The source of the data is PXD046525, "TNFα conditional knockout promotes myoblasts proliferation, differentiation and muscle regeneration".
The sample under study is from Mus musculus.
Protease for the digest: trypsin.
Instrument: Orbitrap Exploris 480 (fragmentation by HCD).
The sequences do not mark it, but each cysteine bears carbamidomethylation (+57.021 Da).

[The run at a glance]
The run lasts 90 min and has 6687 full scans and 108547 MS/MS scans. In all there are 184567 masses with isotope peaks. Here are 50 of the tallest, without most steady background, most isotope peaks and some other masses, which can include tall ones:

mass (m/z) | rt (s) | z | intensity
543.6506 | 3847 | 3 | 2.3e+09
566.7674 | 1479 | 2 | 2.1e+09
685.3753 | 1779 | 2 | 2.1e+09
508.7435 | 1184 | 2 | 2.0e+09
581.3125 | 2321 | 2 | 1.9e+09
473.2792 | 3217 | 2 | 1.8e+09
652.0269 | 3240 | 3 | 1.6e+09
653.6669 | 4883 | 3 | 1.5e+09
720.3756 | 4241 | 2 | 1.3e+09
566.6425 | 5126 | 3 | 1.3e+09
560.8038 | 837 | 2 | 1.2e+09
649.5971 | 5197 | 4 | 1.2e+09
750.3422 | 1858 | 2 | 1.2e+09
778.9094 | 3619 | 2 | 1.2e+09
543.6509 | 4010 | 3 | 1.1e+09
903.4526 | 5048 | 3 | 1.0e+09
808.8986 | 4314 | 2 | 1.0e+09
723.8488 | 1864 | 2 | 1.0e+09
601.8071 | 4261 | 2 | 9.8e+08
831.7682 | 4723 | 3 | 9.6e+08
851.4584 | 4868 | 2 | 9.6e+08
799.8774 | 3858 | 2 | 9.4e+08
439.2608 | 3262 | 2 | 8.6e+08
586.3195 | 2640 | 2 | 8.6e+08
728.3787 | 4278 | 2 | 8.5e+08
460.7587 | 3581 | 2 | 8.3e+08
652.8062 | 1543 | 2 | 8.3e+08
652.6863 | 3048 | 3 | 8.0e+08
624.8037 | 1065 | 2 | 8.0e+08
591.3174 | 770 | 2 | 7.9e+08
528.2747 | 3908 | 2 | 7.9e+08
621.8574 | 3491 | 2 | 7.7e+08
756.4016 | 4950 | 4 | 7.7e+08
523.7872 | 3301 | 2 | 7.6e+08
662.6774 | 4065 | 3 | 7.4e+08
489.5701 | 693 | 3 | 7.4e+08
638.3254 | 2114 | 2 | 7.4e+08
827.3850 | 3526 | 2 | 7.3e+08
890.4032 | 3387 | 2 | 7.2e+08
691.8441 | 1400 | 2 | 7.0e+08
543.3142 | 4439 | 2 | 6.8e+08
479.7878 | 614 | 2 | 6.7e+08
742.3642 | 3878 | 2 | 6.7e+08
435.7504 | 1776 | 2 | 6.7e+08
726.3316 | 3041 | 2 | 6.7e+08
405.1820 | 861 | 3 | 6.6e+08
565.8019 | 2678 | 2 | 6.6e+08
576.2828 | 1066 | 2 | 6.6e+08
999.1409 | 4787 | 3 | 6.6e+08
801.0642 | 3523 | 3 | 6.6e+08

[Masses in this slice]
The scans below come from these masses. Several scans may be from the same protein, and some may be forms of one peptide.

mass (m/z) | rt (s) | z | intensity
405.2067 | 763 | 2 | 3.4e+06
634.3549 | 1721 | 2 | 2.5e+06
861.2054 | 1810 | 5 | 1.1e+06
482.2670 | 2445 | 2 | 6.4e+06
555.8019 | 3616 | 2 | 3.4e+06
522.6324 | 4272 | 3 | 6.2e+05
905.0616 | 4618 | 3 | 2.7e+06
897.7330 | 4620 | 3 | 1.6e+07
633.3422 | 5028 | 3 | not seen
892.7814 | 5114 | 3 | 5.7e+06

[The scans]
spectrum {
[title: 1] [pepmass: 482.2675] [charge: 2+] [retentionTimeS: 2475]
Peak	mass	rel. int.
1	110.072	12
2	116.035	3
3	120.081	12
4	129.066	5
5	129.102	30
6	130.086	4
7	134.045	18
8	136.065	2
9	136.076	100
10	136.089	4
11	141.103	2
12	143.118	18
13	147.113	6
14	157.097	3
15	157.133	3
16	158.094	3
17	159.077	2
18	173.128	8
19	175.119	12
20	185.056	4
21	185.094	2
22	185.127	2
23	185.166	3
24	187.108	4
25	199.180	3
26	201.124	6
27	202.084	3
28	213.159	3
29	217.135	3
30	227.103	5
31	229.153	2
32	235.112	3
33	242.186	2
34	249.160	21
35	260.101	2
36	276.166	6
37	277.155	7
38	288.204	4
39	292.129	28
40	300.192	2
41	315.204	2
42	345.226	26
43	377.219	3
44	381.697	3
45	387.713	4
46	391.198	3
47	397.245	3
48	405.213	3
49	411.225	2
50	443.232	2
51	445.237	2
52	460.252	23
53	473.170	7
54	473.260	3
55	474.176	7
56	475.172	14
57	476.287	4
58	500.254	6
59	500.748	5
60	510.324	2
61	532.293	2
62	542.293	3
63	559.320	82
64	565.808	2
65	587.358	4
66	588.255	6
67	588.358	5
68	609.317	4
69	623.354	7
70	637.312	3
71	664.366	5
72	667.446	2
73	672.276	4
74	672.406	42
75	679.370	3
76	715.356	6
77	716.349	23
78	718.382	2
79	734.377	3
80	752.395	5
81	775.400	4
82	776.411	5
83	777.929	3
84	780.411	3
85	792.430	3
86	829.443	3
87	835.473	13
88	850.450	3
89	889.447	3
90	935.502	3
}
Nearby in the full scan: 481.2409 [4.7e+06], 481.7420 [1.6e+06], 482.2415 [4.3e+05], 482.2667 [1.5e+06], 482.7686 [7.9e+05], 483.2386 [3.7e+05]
Labelled peaks: 175.12 = y1 +R, 288.20 = y2 +L, 345.23 = y3 +G, 460.25 = y4 +D, 559.32 = y5 +V, 672.41 = y6 +I, 835.47 = y7 +Y, 129.07 = b2 +GA, 292.13 = b3 +Y, 405.21 = b4 +I, 158.09 = y1-NH3, 542.29 = y5-NH3, 377.22 = a4, 473.26 = p-H2O 2+, 185.17 = internal IV-CO, 213.16 = internal IV, 249.16 = internal YI-CO, 277.16 = internal YI, 136.08 = imm Y
Peptide call: GAYIVDGLR 0.99
Source protein: Acetyl-CoA carboxylase 1 (Acaca, Q5SWU9) (or a close relative)

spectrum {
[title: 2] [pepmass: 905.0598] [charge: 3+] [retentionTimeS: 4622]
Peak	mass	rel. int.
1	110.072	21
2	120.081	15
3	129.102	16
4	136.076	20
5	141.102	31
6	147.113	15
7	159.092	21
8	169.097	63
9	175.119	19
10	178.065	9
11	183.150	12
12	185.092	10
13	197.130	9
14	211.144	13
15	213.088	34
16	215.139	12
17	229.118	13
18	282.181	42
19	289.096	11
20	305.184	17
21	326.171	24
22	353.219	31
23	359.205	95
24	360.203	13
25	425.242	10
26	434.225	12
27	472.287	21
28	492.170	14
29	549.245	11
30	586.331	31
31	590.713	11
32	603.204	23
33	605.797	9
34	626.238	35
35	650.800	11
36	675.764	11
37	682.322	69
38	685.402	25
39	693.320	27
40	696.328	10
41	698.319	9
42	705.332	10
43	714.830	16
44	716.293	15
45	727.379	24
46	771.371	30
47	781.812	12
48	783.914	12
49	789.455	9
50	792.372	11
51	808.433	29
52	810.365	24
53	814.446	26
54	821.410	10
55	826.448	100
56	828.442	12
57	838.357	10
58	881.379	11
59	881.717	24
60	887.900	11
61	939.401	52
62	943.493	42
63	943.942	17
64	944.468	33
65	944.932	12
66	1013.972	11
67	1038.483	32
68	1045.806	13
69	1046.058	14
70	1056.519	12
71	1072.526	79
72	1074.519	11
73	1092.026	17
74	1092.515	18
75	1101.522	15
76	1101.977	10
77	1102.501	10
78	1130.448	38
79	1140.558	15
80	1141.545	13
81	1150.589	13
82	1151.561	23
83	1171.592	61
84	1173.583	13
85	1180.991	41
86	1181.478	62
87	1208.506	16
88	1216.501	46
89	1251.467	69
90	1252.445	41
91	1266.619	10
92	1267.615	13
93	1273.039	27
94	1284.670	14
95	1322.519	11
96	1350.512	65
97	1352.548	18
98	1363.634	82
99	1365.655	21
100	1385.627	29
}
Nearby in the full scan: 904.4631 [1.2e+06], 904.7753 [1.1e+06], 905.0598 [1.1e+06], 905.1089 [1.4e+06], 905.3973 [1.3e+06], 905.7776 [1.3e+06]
Labelled peaks: 147.11 = y1 +K, 305.18 = y3 +AS, 434.23 = y4 +E, 549.25 = y5 +D, 696.33 = y6 +F, 810.37 = y7 +N, 939.40 = y8 +E, 1038.48 = y9 +V, 1151.56 = y10 +L, 1363.63 = y12 +PD, 682.32 = y12 2+, 1130.45 = y20 2+, 1180.99 = y21 2+ +T, 1216.50 = y22 2+ +A, 1273.04 = y23 2+ +L, 881.38 = y24 3+ +P, 169.10 = b2 +AP, 282.18 = b3 +L, 353.22 = b4 +A, 1251.47 = b12, 1350.51 = b13 +V, 129.10 = y1-H2O, 141.10 = a2, 326.17 = internal EVP, 425.24 = internal VPDL, 120.08 = imm F, 881.72 = y24 3+ M+1
Peptide call: APLATGEDDDDEVPDLVENFDEASK + a sodium ion in place of a proton (+21.982 Da) (site open) 0.90
Source protein: Transcription factor BTF3 (Btf3, Q64152)

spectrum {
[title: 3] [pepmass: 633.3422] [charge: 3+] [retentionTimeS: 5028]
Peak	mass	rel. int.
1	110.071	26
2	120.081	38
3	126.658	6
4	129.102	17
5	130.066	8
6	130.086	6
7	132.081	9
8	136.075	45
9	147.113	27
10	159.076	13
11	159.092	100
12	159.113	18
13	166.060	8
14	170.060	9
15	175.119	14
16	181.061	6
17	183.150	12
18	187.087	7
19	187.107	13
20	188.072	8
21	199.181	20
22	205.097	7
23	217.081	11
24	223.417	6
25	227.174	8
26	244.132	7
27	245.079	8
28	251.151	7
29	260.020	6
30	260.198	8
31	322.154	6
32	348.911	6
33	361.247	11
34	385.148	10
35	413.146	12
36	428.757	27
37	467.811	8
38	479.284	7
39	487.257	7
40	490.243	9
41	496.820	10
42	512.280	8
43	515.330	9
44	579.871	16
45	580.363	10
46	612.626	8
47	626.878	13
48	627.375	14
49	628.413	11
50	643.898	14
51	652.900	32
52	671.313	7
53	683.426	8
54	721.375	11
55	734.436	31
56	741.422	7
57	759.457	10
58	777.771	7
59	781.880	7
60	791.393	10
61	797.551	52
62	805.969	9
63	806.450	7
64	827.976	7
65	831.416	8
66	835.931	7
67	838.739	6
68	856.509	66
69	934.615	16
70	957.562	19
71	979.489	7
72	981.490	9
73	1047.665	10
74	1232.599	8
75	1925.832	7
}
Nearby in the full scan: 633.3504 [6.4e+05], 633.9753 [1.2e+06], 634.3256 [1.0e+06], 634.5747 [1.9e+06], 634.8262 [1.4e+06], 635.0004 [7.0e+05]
Labelled peaks: 147.11 = y1 +K, 260.20 = y2 +L, 361.25 = y3 +T, 797.55 = y7, 934.62 = y8 +H, 467.81 = y8 2+, 652.90 = y11 2+ +EQL, 734.44 = y12 2+ +Y, 245.08 = b2 +ED, 129.10 = y1-H2O, 130.09 = y1-NH3, 579.87 = y10-NH3 2+, 643.90 = y11-H2O 2+, 413.15 = b3-H2O, 217.08 = a2, 110.07 = imm H, 136.08 = imm Y, 159.09 = imm W
Peptide call: EDWYEQLHPLILTLK 0.99
Source protein: Type II inositol 3,4-bisphosphate 4-phosphatase (Inpp4b, Q6P1Y8)

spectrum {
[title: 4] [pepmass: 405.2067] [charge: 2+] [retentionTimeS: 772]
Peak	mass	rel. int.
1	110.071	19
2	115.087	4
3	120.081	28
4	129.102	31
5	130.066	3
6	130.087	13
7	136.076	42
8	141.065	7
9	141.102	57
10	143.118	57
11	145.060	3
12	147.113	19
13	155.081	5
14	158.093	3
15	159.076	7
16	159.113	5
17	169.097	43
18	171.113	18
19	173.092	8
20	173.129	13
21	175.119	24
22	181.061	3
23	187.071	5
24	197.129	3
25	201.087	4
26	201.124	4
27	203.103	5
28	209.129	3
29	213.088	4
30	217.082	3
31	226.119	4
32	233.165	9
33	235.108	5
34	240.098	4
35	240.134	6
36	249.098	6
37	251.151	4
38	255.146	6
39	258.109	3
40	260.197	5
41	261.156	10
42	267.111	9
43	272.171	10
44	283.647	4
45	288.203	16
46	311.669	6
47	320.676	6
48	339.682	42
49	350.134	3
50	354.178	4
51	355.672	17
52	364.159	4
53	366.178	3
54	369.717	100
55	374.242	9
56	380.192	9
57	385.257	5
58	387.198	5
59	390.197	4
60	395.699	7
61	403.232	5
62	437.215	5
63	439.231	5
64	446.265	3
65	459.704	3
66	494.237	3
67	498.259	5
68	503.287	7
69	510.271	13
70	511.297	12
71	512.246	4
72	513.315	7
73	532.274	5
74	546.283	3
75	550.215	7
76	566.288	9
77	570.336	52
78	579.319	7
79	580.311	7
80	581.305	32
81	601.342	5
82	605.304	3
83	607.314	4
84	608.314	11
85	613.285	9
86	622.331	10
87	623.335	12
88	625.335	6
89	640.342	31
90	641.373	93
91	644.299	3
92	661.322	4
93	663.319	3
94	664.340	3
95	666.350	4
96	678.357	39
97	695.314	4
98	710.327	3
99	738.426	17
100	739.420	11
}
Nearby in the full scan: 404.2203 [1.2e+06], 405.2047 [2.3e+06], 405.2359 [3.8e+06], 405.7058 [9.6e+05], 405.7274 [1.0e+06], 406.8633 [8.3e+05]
Labelled peaks: none made
Peptide call: unassigned

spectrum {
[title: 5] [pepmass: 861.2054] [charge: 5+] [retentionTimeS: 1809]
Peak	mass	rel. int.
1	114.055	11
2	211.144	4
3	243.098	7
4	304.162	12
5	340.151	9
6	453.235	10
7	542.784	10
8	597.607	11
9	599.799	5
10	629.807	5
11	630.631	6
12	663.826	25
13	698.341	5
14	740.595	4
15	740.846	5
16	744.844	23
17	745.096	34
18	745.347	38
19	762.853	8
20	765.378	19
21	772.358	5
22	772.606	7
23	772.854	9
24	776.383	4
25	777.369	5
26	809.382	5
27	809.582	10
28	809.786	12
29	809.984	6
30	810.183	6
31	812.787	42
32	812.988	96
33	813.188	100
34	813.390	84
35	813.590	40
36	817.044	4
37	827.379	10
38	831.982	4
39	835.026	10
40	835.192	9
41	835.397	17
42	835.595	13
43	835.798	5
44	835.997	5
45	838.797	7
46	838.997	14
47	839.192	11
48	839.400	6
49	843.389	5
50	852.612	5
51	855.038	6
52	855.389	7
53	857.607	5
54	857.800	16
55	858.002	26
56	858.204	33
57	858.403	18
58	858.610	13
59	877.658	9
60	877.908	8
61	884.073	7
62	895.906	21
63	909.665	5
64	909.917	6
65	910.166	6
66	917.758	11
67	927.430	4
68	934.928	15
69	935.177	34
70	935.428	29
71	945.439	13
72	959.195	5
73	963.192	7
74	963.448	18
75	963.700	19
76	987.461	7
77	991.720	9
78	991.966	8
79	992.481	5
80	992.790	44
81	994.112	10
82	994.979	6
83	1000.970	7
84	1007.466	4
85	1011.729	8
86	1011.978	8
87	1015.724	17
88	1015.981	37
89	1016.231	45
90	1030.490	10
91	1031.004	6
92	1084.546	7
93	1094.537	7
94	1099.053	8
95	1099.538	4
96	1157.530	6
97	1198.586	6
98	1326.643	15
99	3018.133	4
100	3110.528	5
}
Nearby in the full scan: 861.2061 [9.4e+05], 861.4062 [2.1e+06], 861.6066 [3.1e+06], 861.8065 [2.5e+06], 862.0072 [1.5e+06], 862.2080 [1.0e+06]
Labelled peaks: 304.16 = y2 +ER, 629.81 = y11 2+, 698.34 = y12 2+ +H, 762.85 = y13 2+ +E, 827.38 = y14 2+ +E, 895.91 = y15 2+ +H, 597.61 = y15 3+, 945.44 = y16 2+ +V, 630.63 = y16 3+, 994.98 = y17 2+ +V, 1030.49 = y18 2+ +A, 1094.54 = y20 2+ +GA, 817.04 = y22 3+ +CT, 884.07 = y24 3+ +SN, 917.76 = y25 3+ +T, 992.79 = y27 3+ +PQ, 812.79 = y36 5+, 114.06 = b1 +(+42.01)-A, 243.10 = b2 +E, 340.15 = b3 +P, 453.24 = b4 +L, 1198.59 = b10, 599.80 = b10 2+, 1326.64 = b11 +Q, 663.83 = b11 2+, 776.38 = b13 2+ +PQ, 1007.47 = b17 2+, 1157.53 = b21 2+, 857.61 = p-H2O 5+, 857.80 = p-NH3 5+, 812.99 = y36 5+ M+1, 813.19 = y36 5+ M+2, 813.39 = y36 5+ M+3, 858.00 = p-NH3 5+ M+1, 858.20 = p-NH3 5+ M+2, 858.40 = p-NH3 5+ M+3
Peptide call: (+42.01)-AEPLLTEHQHQPQTSNCTGAAVVHEEHTSERPPSAEER 0.99
Source protein: Protein HEXIM1 (Hexim1, Q8R409)

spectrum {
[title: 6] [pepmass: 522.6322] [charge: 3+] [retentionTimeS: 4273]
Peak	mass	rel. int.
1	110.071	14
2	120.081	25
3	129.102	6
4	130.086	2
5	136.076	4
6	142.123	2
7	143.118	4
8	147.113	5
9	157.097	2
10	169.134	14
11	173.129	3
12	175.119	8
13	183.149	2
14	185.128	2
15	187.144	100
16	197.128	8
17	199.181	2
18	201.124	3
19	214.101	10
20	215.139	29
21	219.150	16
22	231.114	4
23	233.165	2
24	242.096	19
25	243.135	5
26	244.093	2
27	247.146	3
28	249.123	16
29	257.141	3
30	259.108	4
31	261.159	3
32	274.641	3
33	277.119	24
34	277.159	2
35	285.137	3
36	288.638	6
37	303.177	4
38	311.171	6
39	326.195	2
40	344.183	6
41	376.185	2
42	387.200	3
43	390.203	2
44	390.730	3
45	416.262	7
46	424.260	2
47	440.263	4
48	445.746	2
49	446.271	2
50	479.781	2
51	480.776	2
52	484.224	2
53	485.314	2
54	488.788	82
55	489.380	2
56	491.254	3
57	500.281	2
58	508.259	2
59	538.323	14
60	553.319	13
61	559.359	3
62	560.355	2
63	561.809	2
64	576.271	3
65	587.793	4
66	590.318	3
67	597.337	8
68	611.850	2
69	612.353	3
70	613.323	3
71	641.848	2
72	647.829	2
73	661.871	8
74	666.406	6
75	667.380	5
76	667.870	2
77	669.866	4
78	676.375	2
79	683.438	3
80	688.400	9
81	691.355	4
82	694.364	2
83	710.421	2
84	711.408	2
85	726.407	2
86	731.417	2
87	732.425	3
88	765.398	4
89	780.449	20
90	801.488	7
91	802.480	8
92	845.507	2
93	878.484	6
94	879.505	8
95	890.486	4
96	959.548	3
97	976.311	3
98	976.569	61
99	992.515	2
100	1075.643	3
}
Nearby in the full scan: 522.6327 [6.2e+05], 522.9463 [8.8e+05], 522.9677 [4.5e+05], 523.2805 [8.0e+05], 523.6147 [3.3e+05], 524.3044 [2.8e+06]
Labelled peaks: 175.12 = y1 +R, 303.18 = y2 +Q, 416.26 = y3 +L, 553.32 = y4 +H, 666.41 = y5 +L, 780.45 = y6 +N, 390.73 = y6 2+, 440.26 = y7 2+ +V, 976.57 = y8 +P, 488.79 = y8 2+, 1075.64 = y9 +V, 538.32 = y9 2+, 611.85 = y10 2+ +F, 676.38 = y11 2+ +E, 215.14 = b2 +TL, 344.18 = b3 +E, 491.25 = b4 +F, 590.32 = b5 +V, 959.55 = y8-NH3, 667.38 = y11-H2O 2+, 667.87 = y11-NH3 2+, 197.13 = b2-H2O, 187.14 = a2, 219.15 = internal FV-CO, 243.14 = internal LE, 247.15 = internal FV, 249.12 = internal EF-CO, 259.11 = internal EF-H2O, 277.12 = internal EF, 311.17 = internal PVN, 376.19 = internal EFV, 390.20 = internal LEF, 110.07 = imm H, 120.08 = imm F, 612.35 = y10 2+ M+1
Peptide call: TLEFVPVNLHLQR 0.99
Source protein: Type II inositol 3,4-bisphosphate 4-phosphatase (Inpp4b, Q6P1Y8)

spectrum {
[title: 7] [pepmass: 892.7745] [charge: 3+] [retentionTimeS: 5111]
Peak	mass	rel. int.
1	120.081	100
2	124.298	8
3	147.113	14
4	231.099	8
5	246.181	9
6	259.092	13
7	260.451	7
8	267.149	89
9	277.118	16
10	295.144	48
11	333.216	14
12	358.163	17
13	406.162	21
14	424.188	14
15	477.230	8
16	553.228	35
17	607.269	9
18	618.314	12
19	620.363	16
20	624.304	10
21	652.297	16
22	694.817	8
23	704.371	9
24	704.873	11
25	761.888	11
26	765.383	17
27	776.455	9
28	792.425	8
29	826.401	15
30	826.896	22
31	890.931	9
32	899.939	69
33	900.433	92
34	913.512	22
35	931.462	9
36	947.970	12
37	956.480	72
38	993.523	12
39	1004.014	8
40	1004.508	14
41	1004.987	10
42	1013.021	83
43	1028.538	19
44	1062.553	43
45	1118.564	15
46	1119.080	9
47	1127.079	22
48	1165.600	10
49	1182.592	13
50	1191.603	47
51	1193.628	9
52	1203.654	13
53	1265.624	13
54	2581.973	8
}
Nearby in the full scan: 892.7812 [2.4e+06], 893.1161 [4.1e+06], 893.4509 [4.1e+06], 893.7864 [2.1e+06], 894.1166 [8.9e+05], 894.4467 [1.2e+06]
Labelled peaks: 147.11 = y1 +K, 246.18 = y2 +V, 333.22 = y3 +S, 620.36 = y6 +SSL, 776.46 = y8 +GV, 913.51 = y9 +H, 1028.54 = y10 +D, 1165.60 = y11 +H, 704.37 = y13 2+ +EL, 761.89 = y14 2+ +D, 826.40 = y15 2+ +E, 899.94 = y16 2+ +F, 956.48 = y17 2+ +L, 1013.02 = y18 2+ +L, 1062.55 = y19 2+ +V, 1127.08 = y20 2+ +E, 1191.60 = y21 2+ +E, 295.14 = b2 +FF, 424.19 = b3 +E, 553.23 = b4 +E, 652.30 = b5 +V, 765.38 = b6 +L, 1265.62 = b22 2+, 890.93 = y16-H2O 2+, 947.97 = y17-NH3 2+, 1004.01 = y18-H2O 2+, 1004.51 = y18-NH3 2+, 1118.56 = y20-NH3 2+, 1182.59 = y21-H2O 2+, 267.15 = a2, 624.30 = a5, 231.10 = internal EE-CO, 259.09 = internal EE, 277.12 = internal FE, 358.16 = internal EEV, 406.16 = internal FEE, 120.08 = imm F, 704.87 = y13 2+ M+1, 826.90 = y15 2+ M+1, 900.43 = y16 2+ M+1
Peptide call: FFEEVLLFEDELHDHGVSSLSVK 0.90
Source protein: TIP41-like protein (Tiprl, Q8BH58)

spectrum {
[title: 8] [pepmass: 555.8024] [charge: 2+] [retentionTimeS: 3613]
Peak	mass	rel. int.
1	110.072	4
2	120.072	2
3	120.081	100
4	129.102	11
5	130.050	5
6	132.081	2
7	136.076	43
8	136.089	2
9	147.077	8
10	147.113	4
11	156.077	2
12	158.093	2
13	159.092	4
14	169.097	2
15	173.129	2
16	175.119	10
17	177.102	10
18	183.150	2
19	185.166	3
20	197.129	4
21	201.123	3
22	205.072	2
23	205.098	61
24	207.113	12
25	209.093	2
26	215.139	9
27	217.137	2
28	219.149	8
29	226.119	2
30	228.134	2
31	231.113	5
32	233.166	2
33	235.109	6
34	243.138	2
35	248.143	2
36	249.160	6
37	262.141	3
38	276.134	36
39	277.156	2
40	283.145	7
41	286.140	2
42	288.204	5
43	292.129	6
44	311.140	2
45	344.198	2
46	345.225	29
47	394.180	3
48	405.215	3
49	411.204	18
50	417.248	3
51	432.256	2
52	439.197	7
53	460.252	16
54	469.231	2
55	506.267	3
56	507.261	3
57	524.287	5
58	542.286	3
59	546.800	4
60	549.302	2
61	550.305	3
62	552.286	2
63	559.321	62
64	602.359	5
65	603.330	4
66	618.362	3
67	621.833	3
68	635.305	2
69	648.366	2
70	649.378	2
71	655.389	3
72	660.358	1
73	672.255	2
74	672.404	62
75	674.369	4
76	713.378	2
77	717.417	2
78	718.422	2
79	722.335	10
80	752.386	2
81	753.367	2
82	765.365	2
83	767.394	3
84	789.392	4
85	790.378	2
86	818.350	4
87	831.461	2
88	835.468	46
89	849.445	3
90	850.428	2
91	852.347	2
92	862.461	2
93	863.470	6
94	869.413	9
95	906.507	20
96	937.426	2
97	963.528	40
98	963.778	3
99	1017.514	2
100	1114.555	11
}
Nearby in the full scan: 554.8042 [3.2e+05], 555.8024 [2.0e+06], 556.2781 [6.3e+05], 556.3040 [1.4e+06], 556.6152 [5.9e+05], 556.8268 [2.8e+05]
Relative to scan 1, this peptide measures about 147.07 Da heavier. Shared peaks include scan 1's y1, y2, y3, y4, y5, y6 and y7. Shifted by that mass: scan 1's b2 to 276.13 (b3 here), b3 to 439.20 (b4 here), b4 to 552.29 (b5 here).
Labelled peaks: 175.12 = y1 +R, 288.20 = y2 +L, 345.23 = y3 +G, 460.25 = y4 +D, 559.32 = y5 +V, 672.40 = y6 +I, 835.47 = y7 +Y, 906.51 = y8 +A, 963.53 = y9 +G, 205.10 = b2 +FG, 276.13 = b3 +A, 439.20 = b4 +Y, 552.29 = b5 +I, 158.09 = y1-NH3, 177.10 = a2, 411.20 = a4, 524.29 = a5, 546.80 = p-H2O 2+, 207.11 = internal AY-CO, 235.11 = internal AY, 249.16 = internal YI-CO, 277.16 = internal YI, 286.14 = internal DGL, 292.13 = internal GAY, 405.22 = internal GAYI, 120.08 = imm F, 136.08 = imm Y
Peptide call: FGAYIVDGLR 0.99
Source protein: Acetyl-CoA carboxylase 1 (Acaca, Q5SWU9) (or a close relative)

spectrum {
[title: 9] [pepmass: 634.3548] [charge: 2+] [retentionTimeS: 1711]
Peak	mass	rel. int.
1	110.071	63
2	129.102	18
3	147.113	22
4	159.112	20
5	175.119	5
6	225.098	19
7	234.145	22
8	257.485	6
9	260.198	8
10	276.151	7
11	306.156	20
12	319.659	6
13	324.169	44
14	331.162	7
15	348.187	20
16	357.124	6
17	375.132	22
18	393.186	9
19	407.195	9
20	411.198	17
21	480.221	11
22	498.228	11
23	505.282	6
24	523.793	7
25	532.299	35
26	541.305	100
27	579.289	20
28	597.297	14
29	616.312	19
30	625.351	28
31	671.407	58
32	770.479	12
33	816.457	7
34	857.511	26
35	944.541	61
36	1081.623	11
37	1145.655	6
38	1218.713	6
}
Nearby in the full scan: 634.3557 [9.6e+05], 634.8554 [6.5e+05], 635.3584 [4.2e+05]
Labelled peaks: 147.11 = y1 +K, 234.15 = y2 +S, 348.19 = y3 +N, 671.41 = y6 +PLL, 770.48 = y7 +V, 857.51 = y8 +S, 944.54 = y9 +S, 541.31 = y10 2+ +H, 324.17 = b3 +SVH, 411.20 = b4 +S, 498.23 = b5 +S, 597.30 = b6 +V, 129.10 = y1-H2O, 331.16 = y3-NH3, 532.30 = y10-H2O 2+, 306.16 = b3-H2O, 393.19 = b4-H2O, 480.22 = b5-H2O, 579.29 = b6-H2O, 159.11 = a2, 625.35 = p-H2O 2+, 225.10 = internal HS, 110.07 = imm H
Peptide call: SVHSSVPLLNSK 0.99
Source protein: Acetyl-CoA carboxylase 1 (Acaca, Q5SWU9)

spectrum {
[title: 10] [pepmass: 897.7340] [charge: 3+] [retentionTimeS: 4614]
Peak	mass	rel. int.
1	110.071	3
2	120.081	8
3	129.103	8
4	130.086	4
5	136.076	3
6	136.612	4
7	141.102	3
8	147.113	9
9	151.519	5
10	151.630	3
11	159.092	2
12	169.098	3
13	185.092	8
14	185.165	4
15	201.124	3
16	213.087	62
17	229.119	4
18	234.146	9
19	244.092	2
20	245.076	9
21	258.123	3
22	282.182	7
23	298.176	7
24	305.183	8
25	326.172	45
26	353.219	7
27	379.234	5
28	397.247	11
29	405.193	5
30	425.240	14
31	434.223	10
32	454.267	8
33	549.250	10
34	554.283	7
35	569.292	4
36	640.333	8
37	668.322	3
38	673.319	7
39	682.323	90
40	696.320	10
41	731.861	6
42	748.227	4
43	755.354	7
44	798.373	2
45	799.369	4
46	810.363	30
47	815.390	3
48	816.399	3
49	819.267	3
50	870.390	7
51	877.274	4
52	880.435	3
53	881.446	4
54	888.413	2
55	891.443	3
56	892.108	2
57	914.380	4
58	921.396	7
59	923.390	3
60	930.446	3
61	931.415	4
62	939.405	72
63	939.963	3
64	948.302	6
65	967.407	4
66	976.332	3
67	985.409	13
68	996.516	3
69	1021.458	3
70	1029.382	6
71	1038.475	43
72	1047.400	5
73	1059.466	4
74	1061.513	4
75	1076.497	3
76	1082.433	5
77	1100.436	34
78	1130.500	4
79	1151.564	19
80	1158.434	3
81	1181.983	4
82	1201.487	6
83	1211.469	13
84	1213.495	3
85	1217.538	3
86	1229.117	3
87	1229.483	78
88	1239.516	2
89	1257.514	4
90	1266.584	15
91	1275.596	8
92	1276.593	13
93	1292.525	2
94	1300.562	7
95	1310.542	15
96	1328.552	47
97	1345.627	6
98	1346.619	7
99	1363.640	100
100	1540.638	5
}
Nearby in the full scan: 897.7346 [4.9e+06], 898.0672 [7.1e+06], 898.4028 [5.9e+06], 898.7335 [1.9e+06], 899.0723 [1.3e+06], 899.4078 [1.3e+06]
Against scan 2, the neutral mass is about 21.98 Da lighter. The peaks in common include scan 2's y5, y6, y7, y8, y9, y10, y12 and y12 2+. Moved by the same mass: scan 2's b12 to 1229.48, b13 to 1328.55.
Labelled peaks: 147.11 = y1 +K, 234.15 = y2 +S, 305.18 = y3 +A, 434.22 = y4 +E, 549.25 = y5 +D, 696.32 = y6 +F, 810.36 = y7 +N, 939.41 = y8 +E, 1038.48 = y9 +V, 1151.56 = y10 +L, 1266.58 = y11 +D, 1363.64 = y12 +P, 682.32 = y12 2+, 731.86 = y13 2+ +V, 169.10 = b2 +AP, 282.18 = b3 +L, 353.22 = b4 +A, 454.27 = b5 +T, 640.33 = b7 +GE, 755.35 = b8 +D, 870.39 = b9 +D, 985.41 = b10 +D, 1100.44 = b11 +D, 1229.48 = b12 +E, 1328.55 = b13 +V, 1540.64 = b15 +PD, 129.10 = y1-H2O, 130.09 = y1-NH3, 921.40 = y8-H2O, 1021.46 = y9-NH3, 1345.63 = y12-H2O, 1346.62 = y12-NH3, 673.32 = y12-H2O 2+, 967.41 = b10-H2O, 1082.43 = b11-H2O, 1211.47 = b12-H2O, 1310.54 = b13-H2O, 141.10 = a2, 1201.49 = a12, 1300.56 = a13, 185.09 = internal PD-CO, 201.12 = internal EV-CO, 213.09 = internal PD, 229.12 = internal EV, 244.09 = internal EN, 245.08 = internal ED, 326.17 = internal EVP, 425.24 = internal VPDL, 554.28 = internal PDLVE, 569.29 = internal PLATGE, 668.32 = internal PDLVEN, 120.08 = imm F
Peptide call: APLATGEDDDDEVPDLVENFDEASK 0.98
Source protein: Transcription factor BTF3 (Btf3, Q64152)

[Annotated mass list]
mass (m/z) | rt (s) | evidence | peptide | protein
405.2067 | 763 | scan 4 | not assigned | -
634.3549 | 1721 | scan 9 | SVHSSVPLLNSK | Acaca
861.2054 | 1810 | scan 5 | (+42.01)-AEPLLTEHQHQPQTSNCTGAAVVHEEHTSERPPSAEER | Hexim1
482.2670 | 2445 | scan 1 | GAYIVDGLR | Acaca (or a close relative)
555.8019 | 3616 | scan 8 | FGAYIVDGLR | Acaca (or a close relative)
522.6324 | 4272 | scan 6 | TLEFVPVNLHLQR | Inpp4b
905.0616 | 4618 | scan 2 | APLATGEDDDDEVPDLVENFDEASK with a sodium ion in place of a proton (+21.982 Da) (unlocalised) | Btf3
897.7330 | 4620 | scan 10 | APLATGEDDDDEVPDLVENFDEASK | Btf3
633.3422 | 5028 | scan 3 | EDWYEQLHPLILTLK | Inpp4b
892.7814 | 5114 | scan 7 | FFEEVLLFEDELHDHGVSSLSVK | Tiprl

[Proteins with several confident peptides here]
- Scans 1, 8 and 9: 3 peptides of Acetyl-CoA carboxylase 1 (Acaca, Q5SWU9). These scans cover residues 1904-1915 and 2062-2071 of its 2345 residues. 2 of the peptides could also come from a close relative.
- Scans 3 and 6: 2 peptides of Type II inositol 3,4-bisphosphate 4-phosphatase (Inpp4b, Q6P1Y8). These scans cover residues 319-331 and 560-574 of its 924 residues.